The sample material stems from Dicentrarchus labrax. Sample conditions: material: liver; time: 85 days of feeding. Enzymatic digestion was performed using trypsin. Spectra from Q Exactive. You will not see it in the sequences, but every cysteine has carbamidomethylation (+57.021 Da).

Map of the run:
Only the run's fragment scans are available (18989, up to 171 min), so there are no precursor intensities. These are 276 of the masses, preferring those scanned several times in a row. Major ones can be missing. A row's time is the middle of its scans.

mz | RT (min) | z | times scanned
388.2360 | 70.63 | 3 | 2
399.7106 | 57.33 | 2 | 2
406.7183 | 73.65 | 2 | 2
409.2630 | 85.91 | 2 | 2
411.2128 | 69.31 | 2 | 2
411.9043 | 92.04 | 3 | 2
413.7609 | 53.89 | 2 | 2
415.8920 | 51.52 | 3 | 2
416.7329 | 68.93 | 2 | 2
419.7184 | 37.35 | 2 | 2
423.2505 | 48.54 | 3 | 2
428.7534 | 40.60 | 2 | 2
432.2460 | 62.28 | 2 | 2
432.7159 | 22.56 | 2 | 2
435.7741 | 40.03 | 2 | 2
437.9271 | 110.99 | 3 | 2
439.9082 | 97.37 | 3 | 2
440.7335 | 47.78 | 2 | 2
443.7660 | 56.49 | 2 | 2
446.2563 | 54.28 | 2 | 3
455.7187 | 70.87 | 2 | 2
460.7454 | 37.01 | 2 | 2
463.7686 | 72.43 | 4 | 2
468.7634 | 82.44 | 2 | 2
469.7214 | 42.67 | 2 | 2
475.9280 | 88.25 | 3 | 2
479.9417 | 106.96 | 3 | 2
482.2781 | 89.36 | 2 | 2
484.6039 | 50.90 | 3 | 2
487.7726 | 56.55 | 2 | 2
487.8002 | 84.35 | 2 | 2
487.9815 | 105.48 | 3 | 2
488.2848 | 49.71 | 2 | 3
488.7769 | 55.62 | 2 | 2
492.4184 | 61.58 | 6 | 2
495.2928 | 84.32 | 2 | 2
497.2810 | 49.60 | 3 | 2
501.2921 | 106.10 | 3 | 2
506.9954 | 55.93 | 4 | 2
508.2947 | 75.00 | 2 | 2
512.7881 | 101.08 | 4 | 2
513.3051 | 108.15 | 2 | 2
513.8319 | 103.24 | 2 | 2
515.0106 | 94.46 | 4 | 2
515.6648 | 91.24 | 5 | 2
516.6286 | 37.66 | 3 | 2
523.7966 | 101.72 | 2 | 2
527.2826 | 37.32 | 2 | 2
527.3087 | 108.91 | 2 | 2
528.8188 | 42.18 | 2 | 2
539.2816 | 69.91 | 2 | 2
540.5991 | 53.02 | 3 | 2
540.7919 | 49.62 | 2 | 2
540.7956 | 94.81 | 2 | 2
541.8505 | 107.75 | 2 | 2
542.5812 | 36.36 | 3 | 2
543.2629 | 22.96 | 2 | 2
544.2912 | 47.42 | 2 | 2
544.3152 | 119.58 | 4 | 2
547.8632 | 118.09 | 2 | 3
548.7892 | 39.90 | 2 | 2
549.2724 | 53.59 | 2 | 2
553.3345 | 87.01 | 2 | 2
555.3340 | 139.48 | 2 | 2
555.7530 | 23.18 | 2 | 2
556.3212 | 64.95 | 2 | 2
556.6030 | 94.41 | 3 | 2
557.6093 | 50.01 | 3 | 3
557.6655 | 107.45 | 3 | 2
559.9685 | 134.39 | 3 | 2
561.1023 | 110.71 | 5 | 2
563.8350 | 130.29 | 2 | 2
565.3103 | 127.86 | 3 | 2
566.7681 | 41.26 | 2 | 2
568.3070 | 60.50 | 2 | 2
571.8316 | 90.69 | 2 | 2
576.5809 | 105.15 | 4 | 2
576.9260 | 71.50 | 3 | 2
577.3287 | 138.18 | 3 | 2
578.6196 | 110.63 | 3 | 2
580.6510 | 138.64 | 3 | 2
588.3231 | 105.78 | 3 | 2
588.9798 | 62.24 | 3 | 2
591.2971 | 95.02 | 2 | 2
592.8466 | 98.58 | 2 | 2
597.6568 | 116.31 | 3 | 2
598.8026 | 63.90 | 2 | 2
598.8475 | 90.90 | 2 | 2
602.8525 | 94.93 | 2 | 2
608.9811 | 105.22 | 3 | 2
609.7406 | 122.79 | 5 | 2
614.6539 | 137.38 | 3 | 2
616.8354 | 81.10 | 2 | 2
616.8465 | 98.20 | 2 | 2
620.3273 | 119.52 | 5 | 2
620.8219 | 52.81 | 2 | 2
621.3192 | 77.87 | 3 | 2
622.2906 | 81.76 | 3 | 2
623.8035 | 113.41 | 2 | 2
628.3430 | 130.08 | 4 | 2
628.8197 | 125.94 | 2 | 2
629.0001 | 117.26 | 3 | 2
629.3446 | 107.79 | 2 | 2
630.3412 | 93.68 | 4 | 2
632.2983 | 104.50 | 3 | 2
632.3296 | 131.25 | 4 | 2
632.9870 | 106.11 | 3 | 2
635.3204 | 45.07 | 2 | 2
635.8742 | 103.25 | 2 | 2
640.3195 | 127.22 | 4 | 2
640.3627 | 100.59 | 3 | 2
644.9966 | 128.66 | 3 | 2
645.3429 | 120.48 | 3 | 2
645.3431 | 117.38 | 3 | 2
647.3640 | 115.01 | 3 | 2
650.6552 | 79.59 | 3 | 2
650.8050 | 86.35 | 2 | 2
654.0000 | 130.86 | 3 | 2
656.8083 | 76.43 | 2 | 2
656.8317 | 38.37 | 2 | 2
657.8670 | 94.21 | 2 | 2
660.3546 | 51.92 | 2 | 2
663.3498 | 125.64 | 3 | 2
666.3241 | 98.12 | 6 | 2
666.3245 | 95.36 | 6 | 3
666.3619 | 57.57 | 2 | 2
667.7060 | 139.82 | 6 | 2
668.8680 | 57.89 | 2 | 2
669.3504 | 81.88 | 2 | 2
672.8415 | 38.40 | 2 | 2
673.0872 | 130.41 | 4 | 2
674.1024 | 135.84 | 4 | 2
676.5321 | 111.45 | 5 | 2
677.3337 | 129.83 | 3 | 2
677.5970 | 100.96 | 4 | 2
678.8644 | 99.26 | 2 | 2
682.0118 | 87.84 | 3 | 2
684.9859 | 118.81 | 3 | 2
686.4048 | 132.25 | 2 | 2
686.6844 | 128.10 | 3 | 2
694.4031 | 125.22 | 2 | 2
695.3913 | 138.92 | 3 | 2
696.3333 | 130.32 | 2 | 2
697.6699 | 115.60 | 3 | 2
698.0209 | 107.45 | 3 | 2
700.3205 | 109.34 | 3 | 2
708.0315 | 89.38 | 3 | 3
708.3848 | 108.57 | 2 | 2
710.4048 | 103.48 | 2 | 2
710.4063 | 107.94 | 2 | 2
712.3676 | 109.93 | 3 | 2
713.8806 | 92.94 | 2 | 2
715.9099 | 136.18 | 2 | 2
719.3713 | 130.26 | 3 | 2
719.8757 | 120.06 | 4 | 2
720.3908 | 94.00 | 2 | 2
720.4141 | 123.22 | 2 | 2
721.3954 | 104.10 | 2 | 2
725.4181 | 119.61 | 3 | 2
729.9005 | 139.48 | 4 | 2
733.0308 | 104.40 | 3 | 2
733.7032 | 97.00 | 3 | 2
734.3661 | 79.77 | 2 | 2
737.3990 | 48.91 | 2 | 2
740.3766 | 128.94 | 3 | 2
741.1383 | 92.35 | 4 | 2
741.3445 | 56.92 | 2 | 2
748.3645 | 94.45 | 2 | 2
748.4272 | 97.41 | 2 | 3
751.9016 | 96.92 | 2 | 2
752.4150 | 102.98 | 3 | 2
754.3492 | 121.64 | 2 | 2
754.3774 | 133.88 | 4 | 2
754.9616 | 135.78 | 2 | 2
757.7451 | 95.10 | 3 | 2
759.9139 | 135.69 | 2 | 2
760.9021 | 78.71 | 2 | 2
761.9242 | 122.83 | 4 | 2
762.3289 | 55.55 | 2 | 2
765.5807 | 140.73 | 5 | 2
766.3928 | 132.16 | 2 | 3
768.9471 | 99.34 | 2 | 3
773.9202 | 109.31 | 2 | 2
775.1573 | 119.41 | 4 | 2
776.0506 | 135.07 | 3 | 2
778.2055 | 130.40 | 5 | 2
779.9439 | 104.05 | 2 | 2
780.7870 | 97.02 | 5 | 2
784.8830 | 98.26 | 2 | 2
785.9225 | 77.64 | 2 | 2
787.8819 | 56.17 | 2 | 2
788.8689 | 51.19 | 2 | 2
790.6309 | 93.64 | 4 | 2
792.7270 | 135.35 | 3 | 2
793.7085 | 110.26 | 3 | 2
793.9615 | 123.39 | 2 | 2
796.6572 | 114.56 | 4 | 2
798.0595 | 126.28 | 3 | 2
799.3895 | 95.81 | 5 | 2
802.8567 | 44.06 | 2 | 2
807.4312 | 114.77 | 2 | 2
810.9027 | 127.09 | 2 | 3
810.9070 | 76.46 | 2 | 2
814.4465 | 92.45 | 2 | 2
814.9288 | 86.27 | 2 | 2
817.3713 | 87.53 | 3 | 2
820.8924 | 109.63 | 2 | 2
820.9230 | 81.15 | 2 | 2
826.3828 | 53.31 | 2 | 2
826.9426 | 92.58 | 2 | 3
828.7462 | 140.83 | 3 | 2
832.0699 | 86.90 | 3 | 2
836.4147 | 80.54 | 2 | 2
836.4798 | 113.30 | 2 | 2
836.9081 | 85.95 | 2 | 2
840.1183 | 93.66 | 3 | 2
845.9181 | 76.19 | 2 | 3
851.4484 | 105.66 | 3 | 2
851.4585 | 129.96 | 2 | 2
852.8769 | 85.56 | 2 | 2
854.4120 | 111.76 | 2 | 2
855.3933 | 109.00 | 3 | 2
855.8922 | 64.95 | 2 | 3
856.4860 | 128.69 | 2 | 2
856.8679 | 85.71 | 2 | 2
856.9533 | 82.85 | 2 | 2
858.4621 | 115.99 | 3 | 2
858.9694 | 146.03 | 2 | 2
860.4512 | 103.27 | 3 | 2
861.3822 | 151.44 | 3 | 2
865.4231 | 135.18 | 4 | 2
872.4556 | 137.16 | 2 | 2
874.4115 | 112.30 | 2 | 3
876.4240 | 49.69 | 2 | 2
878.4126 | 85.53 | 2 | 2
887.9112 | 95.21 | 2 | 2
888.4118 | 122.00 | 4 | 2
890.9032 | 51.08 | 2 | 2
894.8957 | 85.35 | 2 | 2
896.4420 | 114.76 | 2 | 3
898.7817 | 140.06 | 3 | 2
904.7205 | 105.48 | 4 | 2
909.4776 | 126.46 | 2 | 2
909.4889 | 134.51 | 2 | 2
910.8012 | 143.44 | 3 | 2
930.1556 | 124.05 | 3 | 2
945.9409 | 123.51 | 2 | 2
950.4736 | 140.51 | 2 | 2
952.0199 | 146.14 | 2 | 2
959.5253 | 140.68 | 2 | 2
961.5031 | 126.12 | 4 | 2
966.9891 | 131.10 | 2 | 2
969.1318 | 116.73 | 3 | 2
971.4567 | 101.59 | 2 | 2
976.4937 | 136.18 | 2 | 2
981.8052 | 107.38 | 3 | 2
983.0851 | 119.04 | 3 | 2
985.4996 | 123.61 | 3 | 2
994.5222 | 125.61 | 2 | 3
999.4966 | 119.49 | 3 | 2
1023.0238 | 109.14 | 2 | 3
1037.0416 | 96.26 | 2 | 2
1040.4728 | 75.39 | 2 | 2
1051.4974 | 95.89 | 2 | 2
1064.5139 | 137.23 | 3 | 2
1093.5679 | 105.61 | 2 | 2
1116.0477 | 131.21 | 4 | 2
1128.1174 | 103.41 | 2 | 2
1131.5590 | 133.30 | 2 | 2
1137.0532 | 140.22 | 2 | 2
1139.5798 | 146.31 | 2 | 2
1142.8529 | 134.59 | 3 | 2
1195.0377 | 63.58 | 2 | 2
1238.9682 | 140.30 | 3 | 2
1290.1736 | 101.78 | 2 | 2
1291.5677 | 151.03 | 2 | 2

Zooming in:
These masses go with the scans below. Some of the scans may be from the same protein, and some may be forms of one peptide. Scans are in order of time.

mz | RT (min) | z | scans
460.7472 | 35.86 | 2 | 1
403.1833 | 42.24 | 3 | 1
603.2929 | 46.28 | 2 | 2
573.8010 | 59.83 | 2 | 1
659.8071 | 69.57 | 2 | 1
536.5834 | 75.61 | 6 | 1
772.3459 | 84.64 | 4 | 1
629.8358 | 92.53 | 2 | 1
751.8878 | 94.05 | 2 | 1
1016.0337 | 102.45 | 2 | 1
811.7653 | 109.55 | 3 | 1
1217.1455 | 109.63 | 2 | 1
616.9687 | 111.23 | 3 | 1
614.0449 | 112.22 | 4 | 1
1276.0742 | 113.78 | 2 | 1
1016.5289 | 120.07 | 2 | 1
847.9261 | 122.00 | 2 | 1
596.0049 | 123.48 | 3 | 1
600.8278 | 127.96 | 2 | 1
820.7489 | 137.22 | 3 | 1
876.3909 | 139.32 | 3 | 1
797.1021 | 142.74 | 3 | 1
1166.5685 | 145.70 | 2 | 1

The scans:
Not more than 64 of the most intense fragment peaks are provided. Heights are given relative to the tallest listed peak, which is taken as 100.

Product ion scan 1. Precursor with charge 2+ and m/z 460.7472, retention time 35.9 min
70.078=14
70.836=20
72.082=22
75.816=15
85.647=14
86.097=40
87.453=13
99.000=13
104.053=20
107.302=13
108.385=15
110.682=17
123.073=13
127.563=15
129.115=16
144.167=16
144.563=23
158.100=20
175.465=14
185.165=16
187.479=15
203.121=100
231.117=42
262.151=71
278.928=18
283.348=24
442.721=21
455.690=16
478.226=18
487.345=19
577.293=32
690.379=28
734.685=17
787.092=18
Peptide call: MVIVTDSR 0.99
What each peak is:
- imm(V), 72.082
- imm(L/I), 86.097
- imm(M), 104.053
- imm(R), 129.115
- a2, 203.121
- b2, 231.117
- y2, 262.151
- y4, 478.226
- y5, 577.293
- y6, 690.379

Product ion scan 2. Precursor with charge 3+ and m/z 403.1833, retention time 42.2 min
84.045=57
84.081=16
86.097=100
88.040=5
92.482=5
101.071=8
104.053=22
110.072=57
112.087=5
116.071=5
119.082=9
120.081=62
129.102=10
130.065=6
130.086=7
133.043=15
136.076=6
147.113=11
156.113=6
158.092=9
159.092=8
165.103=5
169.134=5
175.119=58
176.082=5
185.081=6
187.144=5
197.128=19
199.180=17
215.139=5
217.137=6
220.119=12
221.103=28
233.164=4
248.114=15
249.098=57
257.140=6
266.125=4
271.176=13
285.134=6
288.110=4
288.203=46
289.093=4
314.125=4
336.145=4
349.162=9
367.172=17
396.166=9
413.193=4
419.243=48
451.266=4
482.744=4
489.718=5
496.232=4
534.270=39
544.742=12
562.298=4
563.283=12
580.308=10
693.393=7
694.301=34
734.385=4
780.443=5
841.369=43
Peptide call: TQHFCDMLR 0.99
What each peak is:
- imm(Q-NH3), 84.045
- imm(L/I), 86.097
- imm(D), 88.040
- imm(Q), 101.071
- imm(M), 104.053
- imm(H), 110.072
- imm(R-NH3), 112.087
- imm(F), 120.081
- imm(C(cam)), 133.043
- y1-NH3, 158.092
- y1, 175.119
- int. HF-CO, 257.140
- int. QH, 266.125
- y2-NH3, 271.176
- int. HF, 285.134
- y2, 288.203
- b3-H2O, 349.162
- b3, 367.172
- int. QHF, 413.193
- y3, 419.243
- y7²⁺, 489.718
- b4-H2O, 496.232
- y4, 534.270
- y8-H2O²⁺, 544.742
- y5, 694.301
- y6, 841.369

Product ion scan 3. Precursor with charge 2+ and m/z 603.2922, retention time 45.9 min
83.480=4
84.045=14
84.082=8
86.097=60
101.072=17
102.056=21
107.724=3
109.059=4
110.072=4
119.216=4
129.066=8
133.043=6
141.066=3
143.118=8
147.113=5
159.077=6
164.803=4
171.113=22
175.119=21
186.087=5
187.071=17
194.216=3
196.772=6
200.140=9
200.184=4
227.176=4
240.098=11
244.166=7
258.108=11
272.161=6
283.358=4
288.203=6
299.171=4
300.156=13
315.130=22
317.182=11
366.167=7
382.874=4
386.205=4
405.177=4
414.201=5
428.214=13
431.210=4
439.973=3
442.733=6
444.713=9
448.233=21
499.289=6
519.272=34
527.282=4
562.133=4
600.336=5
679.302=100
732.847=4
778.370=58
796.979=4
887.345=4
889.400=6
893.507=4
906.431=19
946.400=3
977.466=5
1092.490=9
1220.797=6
Peptide call: LGEQVCACIR 0.99
What each peak is:
- imm(E-H2O), 84.045
- imm(L/I), 86.097
- imm(Q), 101.072
- imm(E), 102.056
- imm(C(cam)), 133.043
- a2, 143.118
- int. GE-CO, 159.077
- b2, 171.113
- y1, 175.119
- int. GE, 187.071
- int. EQ-H2O, 240.098
- int. EQ, 258.108
- a3, 272.161
- y2, 288.203
- b3, 300.156
- int. GEQ, 315.130
- int. GEQV, 414.201
- b4, 428.214
- y3-NH3, 431.210
- y3, 448.233
- a5, 499.289
- y4, 519.272
- b5, 527.282
- y5, 679.302
- y6, 778.370
- y7-NH3, 889.400
- y7, 906.431
- y9, 1092.490

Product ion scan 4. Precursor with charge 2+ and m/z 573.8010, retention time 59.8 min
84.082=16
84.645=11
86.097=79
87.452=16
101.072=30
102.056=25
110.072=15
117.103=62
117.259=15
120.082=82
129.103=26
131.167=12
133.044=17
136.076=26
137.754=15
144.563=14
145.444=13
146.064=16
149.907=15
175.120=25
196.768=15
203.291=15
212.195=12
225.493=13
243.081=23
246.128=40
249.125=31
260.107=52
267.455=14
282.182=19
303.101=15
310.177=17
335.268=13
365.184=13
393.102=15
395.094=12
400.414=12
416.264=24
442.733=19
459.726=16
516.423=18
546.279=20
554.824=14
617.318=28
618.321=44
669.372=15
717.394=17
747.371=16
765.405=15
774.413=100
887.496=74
Peptide call: SRREGELSGR 0.40
What each peak is:
- imm(L/I), 86.097
- imm(E), 102.056
- y1, 175.120
- y7-H2O²⁺, 365.184
- y6, 618.321
- y7, 747.371

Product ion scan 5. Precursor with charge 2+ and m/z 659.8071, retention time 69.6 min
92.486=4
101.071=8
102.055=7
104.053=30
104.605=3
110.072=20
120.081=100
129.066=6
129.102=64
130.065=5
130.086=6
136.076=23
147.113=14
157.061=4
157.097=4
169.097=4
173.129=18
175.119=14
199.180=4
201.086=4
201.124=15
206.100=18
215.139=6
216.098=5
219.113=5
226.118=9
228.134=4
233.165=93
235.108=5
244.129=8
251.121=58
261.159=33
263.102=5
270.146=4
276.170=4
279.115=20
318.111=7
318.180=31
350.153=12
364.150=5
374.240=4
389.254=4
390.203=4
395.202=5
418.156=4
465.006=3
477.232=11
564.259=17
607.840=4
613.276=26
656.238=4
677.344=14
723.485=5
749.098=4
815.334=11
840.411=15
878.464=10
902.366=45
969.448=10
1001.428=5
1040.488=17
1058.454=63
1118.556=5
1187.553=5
Peptide call: MFAEYLSSENK 0.90
What each peak is:
- imm(E), 102.055
- imm(M), 104.053
- imm(F), 120.081
- y1-H2O, 129.102
- y1-NH3, 130.086
- imm(Y), 136.076
- y1, 147.113
- int. LS-CO, 173.129
- int. AE, 201.086
- int. LS, 201.124
- int. FA, 219.113
- y2-NH3, 244.129
- a2, 251.121
- y2, 261.159
- b2, 279.115
- b3, 350.153
- int. AEY, 364.150
- y3, 390.203
- int. SSEN, 418.156
- y4, 477.232
- y5, 564.259
- y6, 677.344
- y7, 840.411
- y8, 969.448
- y9, 1040.488
- b9, 1058.454
- y10, 1187.553

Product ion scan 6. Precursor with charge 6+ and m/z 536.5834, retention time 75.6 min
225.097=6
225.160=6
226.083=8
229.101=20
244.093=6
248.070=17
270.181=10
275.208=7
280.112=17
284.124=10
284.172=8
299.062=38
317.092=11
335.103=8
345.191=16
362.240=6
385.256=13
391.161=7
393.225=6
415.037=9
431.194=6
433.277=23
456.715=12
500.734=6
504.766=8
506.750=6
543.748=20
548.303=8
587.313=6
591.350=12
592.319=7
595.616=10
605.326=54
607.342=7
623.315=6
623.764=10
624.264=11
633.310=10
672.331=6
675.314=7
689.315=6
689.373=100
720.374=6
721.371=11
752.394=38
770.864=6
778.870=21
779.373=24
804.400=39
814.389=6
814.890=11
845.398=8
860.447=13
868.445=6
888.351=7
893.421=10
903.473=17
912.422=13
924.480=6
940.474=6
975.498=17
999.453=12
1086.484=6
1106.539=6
Peptide call: LPMPNLRDELHHSGWNACSSCFGDASKK 0.90
What each peak is:
- int. GDA, 244.093
- y2, 275.208
- int. CSS-H2O, 317.092
- int. CSS, 335.103
- y3, 362.240
- int. FGDA, 391.161
- y4, 433.277
- y8²⁺, 456.715
- y10²⁺, 543.748
- y5, 548.303
- y6-H2O, 587.313
- y6, 605.326
- y11²⁺, 623.764
- y11²⁺ iso1, 624.264
- b16³⁺, 633.310
- y7, 752.394
- y8, 912.422
- y9, 999.453
- y10, 1086.484

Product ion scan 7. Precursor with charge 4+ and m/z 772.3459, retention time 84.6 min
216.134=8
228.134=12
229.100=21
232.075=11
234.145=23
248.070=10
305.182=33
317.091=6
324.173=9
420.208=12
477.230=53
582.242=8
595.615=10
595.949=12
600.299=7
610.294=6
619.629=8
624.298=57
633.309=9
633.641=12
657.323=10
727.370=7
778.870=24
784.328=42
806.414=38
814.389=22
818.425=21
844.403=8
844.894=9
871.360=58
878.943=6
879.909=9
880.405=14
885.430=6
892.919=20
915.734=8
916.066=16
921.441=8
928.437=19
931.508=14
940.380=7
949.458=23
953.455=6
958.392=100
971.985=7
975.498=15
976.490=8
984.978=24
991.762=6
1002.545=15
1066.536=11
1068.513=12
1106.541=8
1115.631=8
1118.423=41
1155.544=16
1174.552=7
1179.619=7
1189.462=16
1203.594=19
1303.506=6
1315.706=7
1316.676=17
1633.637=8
Against scan 6, this peptide measures about 128.10 Da lighter. The peaks in common include scan 6's b16³⁺. Moved by the same mass: that scan's y3 to 234.145 (y2 here), y4 to 305.182 (y3 here), y5 to 420.208 (y4 here), y6 to 477.230 (y5 here), y7 to 624.298 (y6 here).
Peptide call: LPMPNLRDELHHSGWNACSSCFGDASK 0.99
What each peak is:
- y2-H2O, 216.134
- int. NL, 228.134
- int. PM, 229.100
- int. AC, 232.075
- y2, 234.145
- int. CS, 248.070
- y3, 305.182
- b3-H2O, 324.173
- y4, 420.208
- y5, 477.230
- y6, 624.298
- b16³⁺, 633.309
- b16³⁺ iso1, 633.641
- b12²⁺, 727.370
- y7, 784.328
- y8, 871.360
- y24³⁺, 915.734
- y24³⁺ iso1, 916.066
- y9-H2O, 940.380
- b16²⁺, 949.458
- y9, 958.392
- b17²⁺, 984.978
- y26³⁺, 991.762
- b9, 1066.536
- y10, 1118.423
- b10, 1179.619
- y11, 1189.462
- y12, 1303.506
- b11, 1316.676
- y15, 1633.637

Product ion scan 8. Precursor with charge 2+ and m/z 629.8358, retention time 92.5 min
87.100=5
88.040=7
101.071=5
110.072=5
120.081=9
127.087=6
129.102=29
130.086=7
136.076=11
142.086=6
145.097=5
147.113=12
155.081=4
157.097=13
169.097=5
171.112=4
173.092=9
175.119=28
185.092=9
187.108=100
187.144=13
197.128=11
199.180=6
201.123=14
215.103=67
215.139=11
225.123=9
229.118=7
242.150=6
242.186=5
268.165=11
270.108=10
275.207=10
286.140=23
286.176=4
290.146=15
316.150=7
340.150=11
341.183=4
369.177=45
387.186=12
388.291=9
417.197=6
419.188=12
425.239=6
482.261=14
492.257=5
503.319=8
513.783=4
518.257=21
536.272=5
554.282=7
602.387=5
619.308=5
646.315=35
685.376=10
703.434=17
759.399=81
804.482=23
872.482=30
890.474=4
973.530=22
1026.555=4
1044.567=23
Peptide call: DVATILQVEDR 0.99
What each peak is:
- a1, 88.040
- imm(Q), 101.071
- int. AT-CO, 145.097
- int. AT-H2O, 155.081
- int. VA, 171.112
- int. AT, 173.092
- y1, 175.119
- a2, 187.108
- int. TI-CO, 187.144
- int. TI-H2O, 197.128
- int. VE-CO, 201.123
- b2, 215.103
- int. TI, 215.139
- int. VE, 229.118
- int. LQ, 242.150
- int. ATI-H2O, 268.165
- b3, 286.140
- int. ATI, 286.176
- y2, 290.146
- b4-H2O, 369.177
- b4, 387.186
- y3, 419.188
- b5-H2O, 482.261
- y9-H2O²⁺, 513.783
- y4, 518.257
- y5, 646.315
- y6, 759.399
- y7, 872.482
- y8, 973.530
- y9-H2O, 1026.555
- y9, 1044.567

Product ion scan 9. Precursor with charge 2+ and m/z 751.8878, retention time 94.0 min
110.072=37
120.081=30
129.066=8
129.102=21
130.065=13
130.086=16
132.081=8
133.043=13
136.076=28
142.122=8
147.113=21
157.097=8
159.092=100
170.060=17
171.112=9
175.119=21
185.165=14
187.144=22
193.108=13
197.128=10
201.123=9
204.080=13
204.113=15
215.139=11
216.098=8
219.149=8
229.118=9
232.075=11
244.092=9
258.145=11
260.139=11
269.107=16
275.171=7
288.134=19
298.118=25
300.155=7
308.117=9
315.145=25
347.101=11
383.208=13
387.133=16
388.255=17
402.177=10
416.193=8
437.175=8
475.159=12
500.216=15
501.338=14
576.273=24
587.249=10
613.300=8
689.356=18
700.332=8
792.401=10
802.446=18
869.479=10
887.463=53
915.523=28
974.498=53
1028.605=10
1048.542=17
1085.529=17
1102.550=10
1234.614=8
Peptide call: ITWQSPCEILQK 0.99
What each peak is:
- y1-H2O, 129.102
- y1-NH3, 130.086
- imm(C(cam)), 133.043
- y1, 147.113
- imm(W), 159.092
- a2, 187.144
- b2-H2O, 197.128
- b2, 215.139
- y2-NH3, 258.145
- y2, 275.171
- b3-H2O, 383.208
- int. PCE, 387.133
- y3, 388.255
- int. WQS, 402.177
- int. TWQ, 416.193
- int. PCEI, 500.216
- y4, 501.338
- int. PCEIL, 613.300
- y7, 887.463
- y8, 974.498
- y9-NH3, 1085.529
- y9, 1102.550

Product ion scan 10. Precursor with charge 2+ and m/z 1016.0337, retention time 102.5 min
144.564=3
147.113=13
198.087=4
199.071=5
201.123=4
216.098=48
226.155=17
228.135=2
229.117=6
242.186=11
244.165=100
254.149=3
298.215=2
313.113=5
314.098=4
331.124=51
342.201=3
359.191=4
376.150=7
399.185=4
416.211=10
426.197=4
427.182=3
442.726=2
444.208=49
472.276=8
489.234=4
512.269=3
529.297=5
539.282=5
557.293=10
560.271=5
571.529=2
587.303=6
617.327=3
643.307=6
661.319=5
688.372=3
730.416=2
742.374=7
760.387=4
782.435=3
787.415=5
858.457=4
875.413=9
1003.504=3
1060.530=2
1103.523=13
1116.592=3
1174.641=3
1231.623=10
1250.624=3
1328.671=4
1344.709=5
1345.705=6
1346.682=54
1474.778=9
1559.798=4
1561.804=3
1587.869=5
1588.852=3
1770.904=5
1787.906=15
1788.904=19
Peptide call: NTDILKPDYLATVDIDPK 0.99
What each peak is:
- y1, 147.113
- b2-H2O, 198.087
- b2-NH3, 199.071
- int. TV, 201.123
- b2, 216.098
- y2-H2O, 226.155
- int. DI, 229.117
- int. LK, 242.186
- y2, 244.165
- b3-H2O, 313.113
- b3-NH3, 314.098
- b3, 331.124
- int. DIL, 342.201
- y3, 359.191
- int. PDY, 376.150
- a4, 416.211
- b4-H2O, 426.197
- b4-NH3, 427.182
- b4, 444.208
- y4, 472.276
- int. PDYL, 489.234
- a5, 529.297
- b5-H2O, 539.282
- b5, 557.293
- int. PDYLA, 560.271
- y5, 587.303
- int. PDYLAT, 661.319
- b7, 782.435
- y7, 787.415
- y8, 858.457
- b9, 1060.530
- y10-H2O, 1116.592
- y11-H2O, 1231.623
- b12-NH3, 1328.671
- b12, 1345.705
- y12, 1346.682
- y13, 1474.778
- b14, 1559.798
- y14, 1587.869
- b16, 1787.906
- b16 iso1, 1788.904

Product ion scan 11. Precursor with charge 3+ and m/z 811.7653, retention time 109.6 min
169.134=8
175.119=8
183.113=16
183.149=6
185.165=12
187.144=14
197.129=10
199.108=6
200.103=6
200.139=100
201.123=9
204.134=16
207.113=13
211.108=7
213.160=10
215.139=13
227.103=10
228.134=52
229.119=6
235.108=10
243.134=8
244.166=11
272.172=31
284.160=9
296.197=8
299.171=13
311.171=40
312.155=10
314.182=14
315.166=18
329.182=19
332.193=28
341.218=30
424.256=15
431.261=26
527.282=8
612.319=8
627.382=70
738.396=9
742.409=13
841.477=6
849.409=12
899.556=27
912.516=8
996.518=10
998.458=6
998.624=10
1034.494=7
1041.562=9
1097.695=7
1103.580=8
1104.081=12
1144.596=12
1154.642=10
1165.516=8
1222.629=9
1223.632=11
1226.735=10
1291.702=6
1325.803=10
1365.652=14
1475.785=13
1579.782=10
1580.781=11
Peptide call: NITLSLMANPSHLEAVDPVVQGK 0.99
What each peak is:
- int. PV-CO, 169.134
- int. LS-H2O, 183.113
- int. IT-CO, 187.144
- int. PV, 197.129
- a2, 200.139
- int. LS, 201.123
- y2, 204.134
- b2-NH3, 211.108
- int. IT, 215.139
- b2, 228.134
- int. LE, 243.134
- int. PVV, 296.197
- b3-H2O, 311.171
- b3-NH3, 312.155
- y3-H2O, 314.182
- y3-NH3, 315.166
- b3, 329.182
- y3, 332.193
- b4-H2O, 424.256
- y4, 431.261
- y6, 627.382
- y14²⁺, 738.396
- y7, 742.409
- y8, 841.477
- y9, 912.516
- y19²⁺, 996.518
- y10, 1041.562
- y21²⁺, 1103.580
- y21²⁺ iso1, 1104.081
- y11, 1154.642
- y12, 1291.702
- y14, 1475.785
Probably co-isolated: QAVVEVVPSASALIIK/2 at m/z 812.49, with b2 200.103, b3 299.171, b5 527.282, y9 899.556, y10 998.624, y11 1097.695, y12 1226.735, y13 1325.803

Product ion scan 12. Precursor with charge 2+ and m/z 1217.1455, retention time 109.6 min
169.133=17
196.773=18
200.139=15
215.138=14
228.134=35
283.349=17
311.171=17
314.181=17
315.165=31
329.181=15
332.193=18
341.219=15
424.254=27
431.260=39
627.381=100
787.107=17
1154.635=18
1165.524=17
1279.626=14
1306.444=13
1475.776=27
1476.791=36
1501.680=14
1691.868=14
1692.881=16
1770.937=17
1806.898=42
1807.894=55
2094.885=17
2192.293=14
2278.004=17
The same neutral mass as scan 11, in a different charge state and at about the same time. The peaks in common include scan 11's b2, b3, y3, y4, y6, y11 and y14.
Peptide call: NITLSLMANPSHLEAVDPVVQGK 0.90
What each peak is:
- a2, 200.139
- int. IT, 215.138
- b2, 228.134
- b3-H2O, 311.171
- y3-H2O, 314.181
- y3-NH3, 315.165
- b3, 329.181
- y3, 332.193
- b4-H2O, 424.254
- y4, 431.260
- y6, 627.381
- y11, 1154.635
- b12, 1279.626
- y14, 1475.776
- y14 iso1, 1476.791
- b16, 1691.868
- b16 iso1, 1692.881
- b17, 1806.898
- b17 iso1, 1807.894

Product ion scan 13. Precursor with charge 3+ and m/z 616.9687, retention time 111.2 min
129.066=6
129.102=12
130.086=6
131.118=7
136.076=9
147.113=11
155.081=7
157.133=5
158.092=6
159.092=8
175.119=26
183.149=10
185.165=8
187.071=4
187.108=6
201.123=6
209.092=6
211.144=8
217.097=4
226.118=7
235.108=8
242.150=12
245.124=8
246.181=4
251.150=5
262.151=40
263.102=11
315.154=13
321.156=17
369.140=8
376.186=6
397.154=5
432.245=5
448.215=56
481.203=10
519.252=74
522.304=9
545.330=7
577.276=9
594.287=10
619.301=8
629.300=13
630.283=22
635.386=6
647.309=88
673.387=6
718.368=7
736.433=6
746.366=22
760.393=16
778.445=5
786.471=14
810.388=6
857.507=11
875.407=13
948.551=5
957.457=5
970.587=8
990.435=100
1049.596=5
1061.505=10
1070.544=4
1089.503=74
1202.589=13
Peptide call: (-17.03)-QPGMLHVEDVIQAGESR 0.99
What each peak is:
- int. AG, 129.066
- int. PG, 155.081
- y1-NH3, 158.092
- y1, 175.119
- int. GE, 187.071
- b2, 209.092
- int. IQ, 242.150
- y2-NH3, 245.124
- int. LH, 251.150
- y2, 262.151
- y6-H2O²⁺, 315.154
- b4, 397.154
- y4, 448.215
- int. HVED, 481.203
- y5, 519.252
- y6-H2O, 629.300
- y13-NH3²⁺, 718.368
- b7, 746.366
- y7, 760.393
- b8, 875.407
- y9-NH3, 957.457
- b9, 990.435
- a10, 1061.505
- b10, 1089.503
- b11, 1202.589

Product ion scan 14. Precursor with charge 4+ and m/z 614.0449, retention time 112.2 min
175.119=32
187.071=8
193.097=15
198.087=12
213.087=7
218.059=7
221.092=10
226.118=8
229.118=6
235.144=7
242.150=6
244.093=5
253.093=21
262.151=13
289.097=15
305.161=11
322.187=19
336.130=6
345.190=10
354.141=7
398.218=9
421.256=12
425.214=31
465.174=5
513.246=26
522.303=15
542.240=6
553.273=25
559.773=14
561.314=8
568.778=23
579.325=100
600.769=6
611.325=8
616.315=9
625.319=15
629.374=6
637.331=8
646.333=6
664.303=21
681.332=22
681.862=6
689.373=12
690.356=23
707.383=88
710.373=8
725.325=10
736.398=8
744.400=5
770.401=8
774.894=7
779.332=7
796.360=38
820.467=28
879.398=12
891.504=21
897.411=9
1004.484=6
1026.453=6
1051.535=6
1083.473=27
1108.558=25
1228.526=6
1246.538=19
Peptide call: FLHDPDATEGYVGCALQGTVFR 0.99
What each peak is:
- y1, 175.119
- int. DA, 187.071
- int. GY-CO, 193.097
- int. DP, 213.087
- int. GC, 218.059
- int. GY, 221.092
- int. LQ, 242.150
- int. HD, 253.093
- int. GCA, 289.097
- y2-NH3, 305.161
- y2, 322.187
- y6-H2O²⁺, 345.190
- b3, 398.218
- y3, 421.256
- int. HDPD, 465.174
- b4, 513.246
- y4, 522.303
- b10²⁺, 542.240
- y5-H2O, 561.314
- y5, 579.325
- b12-H2O²⁺, 664.303
- y6-H2O, 689.373
- y6-NH3, 690.356
- y6, 707.383
- b6, 725.325
- b7, 796.360
- y7, 820.467
- b8-H2O, 879.398
- y8, 891.504
- b8, 897.411
- b9, 1026.453
- y9, 1051.535
- b10, 1083.473
- y10, 1108.558
- b11-H2O, 1228.526
- b11, 1246.538

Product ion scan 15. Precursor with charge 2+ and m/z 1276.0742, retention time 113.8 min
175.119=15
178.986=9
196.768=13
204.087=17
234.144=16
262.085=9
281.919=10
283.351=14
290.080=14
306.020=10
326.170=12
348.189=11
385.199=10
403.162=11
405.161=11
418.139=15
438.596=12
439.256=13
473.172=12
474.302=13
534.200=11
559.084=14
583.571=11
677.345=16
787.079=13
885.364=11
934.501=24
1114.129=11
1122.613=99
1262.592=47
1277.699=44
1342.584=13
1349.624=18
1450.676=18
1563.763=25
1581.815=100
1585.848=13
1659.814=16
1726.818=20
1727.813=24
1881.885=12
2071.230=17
Peptide call: MLCEQYYLTSPDMEITEVNSK 0.99
What each peak is:
- y2, 234.144
- y3, 348.189
- int. LCE, 403.162
- b3, 405.161
- int. CEQ, 418.139
- int. PDME, 473.172
- b4, 534.200
- y6, 677.345
- y11, 1262.592
- y12, 1349.624
- y13, 1450.676
- y14, 1563.763
- y15, 1726.818
- y15 iso1, 1727.813

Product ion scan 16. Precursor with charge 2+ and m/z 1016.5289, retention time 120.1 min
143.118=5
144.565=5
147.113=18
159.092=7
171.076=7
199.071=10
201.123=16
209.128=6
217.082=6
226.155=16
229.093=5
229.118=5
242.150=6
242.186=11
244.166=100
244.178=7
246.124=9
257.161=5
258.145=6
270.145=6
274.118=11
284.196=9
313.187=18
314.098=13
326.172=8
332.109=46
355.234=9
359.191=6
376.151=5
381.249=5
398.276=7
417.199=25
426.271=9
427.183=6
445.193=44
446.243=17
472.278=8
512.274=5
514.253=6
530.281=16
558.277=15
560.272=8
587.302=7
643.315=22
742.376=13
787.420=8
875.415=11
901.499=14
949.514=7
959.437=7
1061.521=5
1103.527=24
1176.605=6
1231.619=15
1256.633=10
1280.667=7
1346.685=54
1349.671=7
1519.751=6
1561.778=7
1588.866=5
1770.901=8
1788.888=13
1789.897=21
Relative to scan 10, the neutral mass is about 0.99 Da heavier. The peaks in common include scan 10's y1, y2, y3, y4, y5 and y7. Moved by the same mass: scan 10's b2 to 217.082, b3 to 332.109, b4 to 445.193, b5 to 558.277, b9 to 1061.521.
Peptide call: N(+0.98)TDILKPDYLATVDIDPK 0.98
What each peak is:
- y1, 147.113
- b2-H2O, 199.071
- int. TV, 201.123
- b2, 217.082
- y2-H2O, 226.155
- int. DI, 229.118
- int. LK, 242.186
- y2, 244.166
- b3-H2O, 314.098
- int. IDP, 326.172
- b3, 332.109
- y3, 359.191
- int. PDY, 376.151
- a4, 417.199
- b4-H2O, 427.183
- b4, 445.193
- y4, 472.278
- a5, 530.281
- b5, 558.277
- int. PDYLA, 560.272
- y5, 587.302
- y7, 787.420
- b9, 1061.521
- y11-H2O, 1231.619
- b12, 1346.685
- b16, 1788.888
- b16 iso1, 1789.897

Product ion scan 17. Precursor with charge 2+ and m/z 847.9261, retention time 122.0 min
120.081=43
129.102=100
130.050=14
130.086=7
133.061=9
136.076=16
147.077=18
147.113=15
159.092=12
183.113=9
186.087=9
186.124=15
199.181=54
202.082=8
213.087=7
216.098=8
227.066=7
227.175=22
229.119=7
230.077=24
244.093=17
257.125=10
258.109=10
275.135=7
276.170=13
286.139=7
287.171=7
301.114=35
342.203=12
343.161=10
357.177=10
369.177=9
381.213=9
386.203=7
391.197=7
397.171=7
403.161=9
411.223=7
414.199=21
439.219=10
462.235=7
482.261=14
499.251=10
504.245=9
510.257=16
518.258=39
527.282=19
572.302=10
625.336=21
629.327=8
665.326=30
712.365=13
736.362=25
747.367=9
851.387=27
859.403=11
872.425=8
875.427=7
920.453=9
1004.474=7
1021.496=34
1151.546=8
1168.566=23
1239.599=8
Peptide call: LLDNAFGLDAFKDQQ 0.99
What each peak is:
- imm(F), 120.081
- y1-NH3, 130.050
- y1, 147.077
- int. NA, 186.087
- a2, 199.181
- int. DN-CO, 202.082
- int. DQ-CO, 216.098
- b2, 227.175
- int. LD, 229.119
- int. DN, 230.077
- int. DQ, 244.093
- y2-H2O, 257.125
- y2-NH3, 258.109
- y2, 275.135
- int. FK, 276.170
- int. GLD, 286.139
- int. DNA, 301.114
- b3, 342.203
- int. LDN, 343.161
- int. GLDA, 357.177
- int. FKD, 391.197
- int. LDNA, 414.199
- b4-NH3, 439.219
- int. DAFK, 462.235
- b5-NH3, 510.257
- y4, 518.258
- b5, 527.282
- y5, 665.326
- y6, 736.362
- y7, 851.387
- y9-NH3, 1004.474
- y9, 1021.496
- y10-NH3, 1151.546
- y10, 1168.566
- y11, 1239.599

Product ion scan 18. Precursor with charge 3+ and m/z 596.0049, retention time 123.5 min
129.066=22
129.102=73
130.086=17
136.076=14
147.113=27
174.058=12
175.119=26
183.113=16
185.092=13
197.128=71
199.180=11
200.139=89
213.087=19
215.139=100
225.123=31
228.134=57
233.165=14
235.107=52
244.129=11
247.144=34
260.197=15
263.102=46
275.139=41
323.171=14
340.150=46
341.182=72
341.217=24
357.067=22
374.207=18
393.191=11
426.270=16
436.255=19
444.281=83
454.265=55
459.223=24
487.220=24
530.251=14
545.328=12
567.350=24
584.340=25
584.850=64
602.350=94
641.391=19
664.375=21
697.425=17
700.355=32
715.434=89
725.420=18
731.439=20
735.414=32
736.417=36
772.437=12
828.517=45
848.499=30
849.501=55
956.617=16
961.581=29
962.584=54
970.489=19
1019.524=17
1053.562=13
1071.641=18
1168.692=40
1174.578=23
Peptide call: EIDFLPDKLLGTPSLK 0.99
What each peak is:
- y1-H2O, 129.102
- y1-NH3, 130.086
- y1, 147.113
- a2, 215.139
- b2-H2O, 225.123
- y2, 260.197
- b3-H2O, 340.150
- int. PDK, 341.182
- y4-H2O, 426.270
- y4, 444.281
- int. LPDK, 454.265
- b4-H2O, 487.220
- y5, 545.328
- int. PDKLL, 567.350
- y6-H2O, 584.340
- y11²⁺, 584.850
- y6, 602.350
- y12²⁺, 641.391
- y7-H2O, 697.425
- y7, 715.434
- y14²⁺, 772.437
- y8, 828.517
- y9, 956.617
- b9-H2O, 1053.562
- y10, 1071.641
- y11, 1168.692
Probably co-isolated: NIILAFAGTLR/2 at m/z 594.86, with y1 175.119, b2 228.134, b3 341.217, y6 664.375, y7 735.414, y8 848.499, y9 961.581

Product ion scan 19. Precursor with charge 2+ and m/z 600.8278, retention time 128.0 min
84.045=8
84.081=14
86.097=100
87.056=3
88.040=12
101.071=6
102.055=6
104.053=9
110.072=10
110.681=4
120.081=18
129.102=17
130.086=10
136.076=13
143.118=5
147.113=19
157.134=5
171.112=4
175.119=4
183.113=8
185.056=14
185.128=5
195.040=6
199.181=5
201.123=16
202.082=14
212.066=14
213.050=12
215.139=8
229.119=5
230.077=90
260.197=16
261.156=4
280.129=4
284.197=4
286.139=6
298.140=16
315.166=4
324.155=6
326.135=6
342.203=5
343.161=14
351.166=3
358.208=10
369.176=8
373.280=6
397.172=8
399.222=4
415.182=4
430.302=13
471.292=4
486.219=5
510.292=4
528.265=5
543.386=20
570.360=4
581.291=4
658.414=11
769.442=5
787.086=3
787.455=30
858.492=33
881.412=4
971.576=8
Peptide call: DNLAEDLGLIK 0.99
What each peak is:
- imm(E-H2O), 84.045
- imm(K-NH3), 84.081
- imm(L/I), 86.097
- imm(N), 87.056
- a1, 88.040
- imm(E), 102.055
- y1-H2O, 129.102
- y1-NH3, 130.086
- int. LG-CO, 143.118
- y1, 147.113
- int. LA-CO, 157.134
- int. LG, 171.112
- int. LA, 185.128
- int. DL-CO, 201.123
- a2, 202.082
- b2-H2O, 212.066
- b2-NH3, 213.050
- int. DL, 229.119
- b2, 230.077
- y2, 260.197
- int. LGL, 284.197
- int. DLG, 286.139
- a3, 315.166
- b3-NH3, 326.135
- b3, 343.161
- y3, 373.280
- b4-NH3, 397.172
- int. DLGL, 399.222
- int. EDLG, 415.182
- y4, 430.302
- y5, 543.386
- y6, 658.414
- y7-H2O, 769.442
- y7, 787.455
- y8, 858.492
- y9, 971.576

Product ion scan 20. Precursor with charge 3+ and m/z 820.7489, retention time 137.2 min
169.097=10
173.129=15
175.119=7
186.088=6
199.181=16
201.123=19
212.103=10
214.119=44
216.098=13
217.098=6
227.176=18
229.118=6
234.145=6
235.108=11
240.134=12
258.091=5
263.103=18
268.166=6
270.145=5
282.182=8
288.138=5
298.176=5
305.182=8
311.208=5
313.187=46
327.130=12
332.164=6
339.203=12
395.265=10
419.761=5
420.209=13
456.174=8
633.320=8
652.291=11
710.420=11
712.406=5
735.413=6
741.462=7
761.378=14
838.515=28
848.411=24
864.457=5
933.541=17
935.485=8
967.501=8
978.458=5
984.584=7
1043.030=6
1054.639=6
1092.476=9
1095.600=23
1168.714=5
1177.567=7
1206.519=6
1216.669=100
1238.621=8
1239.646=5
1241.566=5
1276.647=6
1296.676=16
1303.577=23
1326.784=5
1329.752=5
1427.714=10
Peptide call: FDLSSLEAGLMGGSPCPPEIVRK 0.90
What each peak is:
- a2, 235.108
- b2, 263.103
- y7²⁺, 419.761
- y6, 741.462
- y7, 838.515
- y20²⁺, 1043.030
- y9, 1095.600
- y11, 1239.646
- y12, 1296.676
- y13, 1427.714

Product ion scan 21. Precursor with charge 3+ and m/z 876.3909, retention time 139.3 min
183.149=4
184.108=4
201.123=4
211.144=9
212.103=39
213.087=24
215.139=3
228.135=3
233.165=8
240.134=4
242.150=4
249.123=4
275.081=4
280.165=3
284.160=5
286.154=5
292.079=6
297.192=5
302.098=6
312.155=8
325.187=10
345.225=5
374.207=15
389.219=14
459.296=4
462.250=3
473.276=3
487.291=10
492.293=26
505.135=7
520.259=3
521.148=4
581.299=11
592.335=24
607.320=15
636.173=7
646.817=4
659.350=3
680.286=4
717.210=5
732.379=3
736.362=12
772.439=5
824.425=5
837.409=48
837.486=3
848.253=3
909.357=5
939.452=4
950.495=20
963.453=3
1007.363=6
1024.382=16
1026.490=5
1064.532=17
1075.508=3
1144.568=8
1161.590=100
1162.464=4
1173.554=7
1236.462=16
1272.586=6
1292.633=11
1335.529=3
Peptide call: FLQMCNDDPDVMPNITEDFAVR 0.99
What each peak is:
- int. PN-CO, 184.108
- int. PN, 212.103
- int. DP, 213.087
- int. IT, 215.139
- int. NI, 228.135
- a2, 233.165
- int. LQ, 242.150
- int. CN, 275.081
- int. MC, 292.079
- int. PDV, 312.155
- int. PNI, 325.187
- y3, 345.225
- b3, 389.219
- y4, 492.293
- int. CNDD, 505.135
- b4, 520.259
- int. MCND, 521.148
- y10²⁺, 581.299
- y5, 607.320
- y11²⁺, 646.817
- b5, 680.286
- y6, 736.362
- y7, 837.409
- b7, 909.357
- y8, 950.495
- b8-NH3, 1007.363
- b8, 1024.382
- y9, 1064.532
- y10-NH3, 1144.568
- y10, 1161.590
- b10, 1236.462
- y11, 1292.633
- b11, 1335.529

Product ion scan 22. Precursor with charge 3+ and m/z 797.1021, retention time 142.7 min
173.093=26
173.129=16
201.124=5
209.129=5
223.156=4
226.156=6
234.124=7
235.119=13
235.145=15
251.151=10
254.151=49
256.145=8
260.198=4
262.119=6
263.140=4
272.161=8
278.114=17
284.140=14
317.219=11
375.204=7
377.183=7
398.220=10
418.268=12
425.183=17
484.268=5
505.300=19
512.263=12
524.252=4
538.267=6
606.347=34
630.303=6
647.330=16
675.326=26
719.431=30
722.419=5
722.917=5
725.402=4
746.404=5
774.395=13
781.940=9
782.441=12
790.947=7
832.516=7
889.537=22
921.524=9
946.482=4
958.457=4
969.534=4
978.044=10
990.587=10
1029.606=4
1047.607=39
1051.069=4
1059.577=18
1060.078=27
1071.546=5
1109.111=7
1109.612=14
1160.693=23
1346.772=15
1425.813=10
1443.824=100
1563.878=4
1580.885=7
Peptide call: ATVYNFLHPWLGTGLLTSTGLK 0.99
What each peak is:
- b2, 173.093
- y4-NH3²⁺, 201.124
- int. LH-CO, 223.156
- int. NF-CO, 234.124
- int. HP, 235.119
- int. VY-CO, 235.145
- int. LH, 251.151
- b3-H2O, 254.151
- int. PW-CO, 256.145
- y2, 260.198
- int. NF, 262.119
- int. VY, 263.140
- b3, 272.161
- int. YN, 278.114
- int. PW, 284.140
- y3, 317.219
- int. NFL, 375.204
- int. VYN, 377.183
- int. FLH, 398.220
- y4, 418.268
- int. YNF, 425.183
- y5, 505.300
- int. NFLH, 512.263
- int. VYNF, 524.252
- int. YNFL, 538.267
- y6, 606.347
- y7, 719.431
- y14²⁺, 722.419
- y14²⁺ iso1, 722.917
- y15-H2O²⁺, 781.940
- y15-H2O²⁺ iso1, 782.441
- y15²⁺, 790.947
- y8, 832.516
- y9, 889.537
- b8, 946.482
- y18-NH3²⁺, 969.534
- y18²⁺, 978.044
- y10, 990.587
- y11-H2O, 1029.606
- y11, 1047.607
- y19-NH3²⁺, 1051.069
- y19²⁺, 1059.577
- y19²⁺ iso1, 1060.078
- y20²⁺, 1109.111
- y20²⁺ iso1, 1109.612
- y12, 1160.693
- y13, 1346.772
- y14-H2O, 1425.813
- y14, 1443.824
- y15, 1580.885

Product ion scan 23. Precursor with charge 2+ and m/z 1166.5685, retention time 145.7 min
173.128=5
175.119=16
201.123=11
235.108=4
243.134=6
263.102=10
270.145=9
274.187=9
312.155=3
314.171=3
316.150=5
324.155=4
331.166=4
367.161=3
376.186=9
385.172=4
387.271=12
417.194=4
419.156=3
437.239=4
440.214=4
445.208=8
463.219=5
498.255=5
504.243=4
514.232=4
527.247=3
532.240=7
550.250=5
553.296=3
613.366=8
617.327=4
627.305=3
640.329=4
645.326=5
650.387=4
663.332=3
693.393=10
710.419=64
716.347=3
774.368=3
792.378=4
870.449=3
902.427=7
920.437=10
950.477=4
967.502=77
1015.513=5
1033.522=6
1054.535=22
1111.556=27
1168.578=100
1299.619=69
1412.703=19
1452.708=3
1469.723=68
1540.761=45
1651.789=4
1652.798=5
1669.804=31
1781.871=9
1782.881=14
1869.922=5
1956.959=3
Compared with scan 20, this peptide measures about 128.10 Da lighter. Shared peaks include scan 20's b2. Shifted by that mass: that scan's y6 to 613.366 (y5 here), y7 to 710.419 (y6 here), y9 to 967.502 (y8 here), y11 to 1111.556 (y10 here), y12 to 1168.578 (y11 here).
Peptide call: FDLSSLEAGLMGGSPCPPEIVR 0.99
What each peak is:
- int. LS-CO, 173.128
- y1, 175.119
- int. LS, 201.123
- a2, 235.108
- int. LE, 243.134
- b2, 263.102
- y2, 274.187
- int. LEA, 314.171
- int. DLS, 316.150
- int. PPE, 324.155
- b3, 376.186
- y3, 387.271
- int. PPEI, 437.239
- b4-H2O, 445.208
- b4, 463.219
- b5-H2O, 532.240
- b5, 550.250
- y5, 613.366
- b6-H2O, 645.326
- b6, 663.332
- y6-NH3, 693.393
- y6, 710.419
- b7-H2O, 774.368
- b7, 792.378
- y7, 870.449
- b9-H2O, 902.427
- b9, 920.437
- y8-NH3, 950.477
- y8, 967.502
- b10-H2O, 1015.513
- b10, 1033.522
- y9, 1054.535
- y10, 1111.556
- y11, 1168.578
- y12, 1299.619
- y13, 1412.703
- y14-NH3, 1452.708
- y14, 1469.723
- y15, 1540.761
- y16-H2O, 1651.789
- y16-H2O iso1, 1652.798
- y16, 1669.804
- y17, 1782.881
- y18, 1869.922
- y19, 1956.959

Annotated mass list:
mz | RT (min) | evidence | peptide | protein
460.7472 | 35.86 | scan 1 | MVIVTDSR | Medium-chain acyl-CoA ligase ACSF2, mitochondrial (A0A8C4HW17)
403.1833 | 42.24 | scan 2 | TQHFCDMLR | Medium-chain acyl-CoA ligase ACSF2, mitochondrial (A0A8C4HW17)
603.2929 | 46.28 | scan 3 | LGEQVCACIR | Medium-chain acyl-CoA ligase ACSF2, mitochondrial (A0A8C4HW17)
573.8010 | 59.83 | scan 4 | SRREGELSGR (only a guess) | -
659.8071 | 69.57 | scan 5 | MFAEYLSSENK | Coatomer subunit epsilon (A0A8C4HGC4)
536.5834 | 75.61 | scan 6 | LPMPNLRDELHHSGWNACSSCFGDASKK | selenbp1
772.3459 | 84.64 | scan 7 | LPMPNLRDELHHSGWNACSSCFGDASK | selenbp1
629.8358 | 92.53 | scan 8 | DVATILQVEDR | mlycd
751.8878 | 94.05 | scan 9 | ITWQSPCEILQK | mlycd
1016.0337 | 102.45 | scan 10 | NTDILKPDYLATVDIDPK | selenbp1
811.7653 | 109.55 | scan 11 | NITLSLMANPSHLEAVDPVVQGK | ogdha
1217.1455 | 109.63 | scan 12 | NITLSLMANPSHLEAVDPVVQGK | ogdha
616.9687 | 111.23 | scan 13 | (-17.03)-QPGMLHVEDVIQAGESR | Medium-chain acyl-CoA ligase ACSF2, mitochondrial (A0A8C4HW17)
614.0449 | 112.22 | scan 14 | FLHDPDATEGYVGCALQGTVFR | selenbp1
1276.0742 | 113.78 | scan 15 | MLCEQYYLTSPDMEITEVNSK | Protein-serine/threonine kinase (A0A8C4GVA5)
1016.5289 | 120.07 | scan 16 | N(+0.98)TDILKPDYLATVDIDPK | selenbp1
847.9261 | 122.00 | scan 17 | LLDNAFGLDAFKDQQ | ogdha
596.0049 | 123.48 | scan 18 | EIDFLPDKLLGTPSLK | Protein-serine/threonine kinase (A0A8C4GVA5)
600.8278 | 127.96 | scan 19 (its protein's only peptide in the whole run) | DNLAEDLGLIK | prph (rests on one peptide)
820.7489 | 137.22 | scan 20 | FDLSSLEAGLMGGSPCPPEIVRK | Medium-chain acyl-CoA ligase ACSF2, mitochondrial (A0A8C4HW17)
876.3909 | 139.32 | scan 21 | FLQMCNDDPDVMPNITEDFAVR | ogdha
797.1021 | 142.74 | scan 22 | ATVYNFLHPWLGTGLLTSTGLK | Cytochrome P450 4V2 (A0A8C4INV9)
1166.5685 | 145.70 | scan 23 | FDLSSLEAGLMGGSPCPPEIVR | Medium-chain acyl-CoA ligase ACSF2, mitochondrial (A0A8C4HW17)

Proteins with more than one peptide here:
- Scans 1, 2, 3, 13, 20 and 23: 6 peptides of Medium-chain acyl-CoA ligase ACSF2, mitochondrial (LOC127356503, A0A8C4HW17). These scans cover residues 175-183, 207-231, 361-383 and 537-546 of its 604 residues.
- Scans 6, 7, 10, 14 and 16: 4 peptides of Methanethiol oxidase (selenbp1, A0A8C4DN00). These scans cover residues 50-67, 78-105 and 271-292 of its 488 residues.
- Scans 8 and 9: 2 peptides of Malonyl-CoA decarboxylase, mitochondrial (mlycd, A0A8P4G8T6). These scans cover residues 124-134 and 206-217 of its 504 residues.
- Scans 11, 12, 17 and 21: 3 peptides of 2-oxoglutarate dehydrogenase complex component E1 (ogdha, A0A8C4HLG5). These scans cover residues 401-423, 834-855 and 1044-1058 of its 1058 residues.
- Scans 15 and 18: 2 peptides of Protein-serine/threonine kinase (A0A8C4GVA5). These scans cover residues 67-82 and 210-230 of its 409 residues.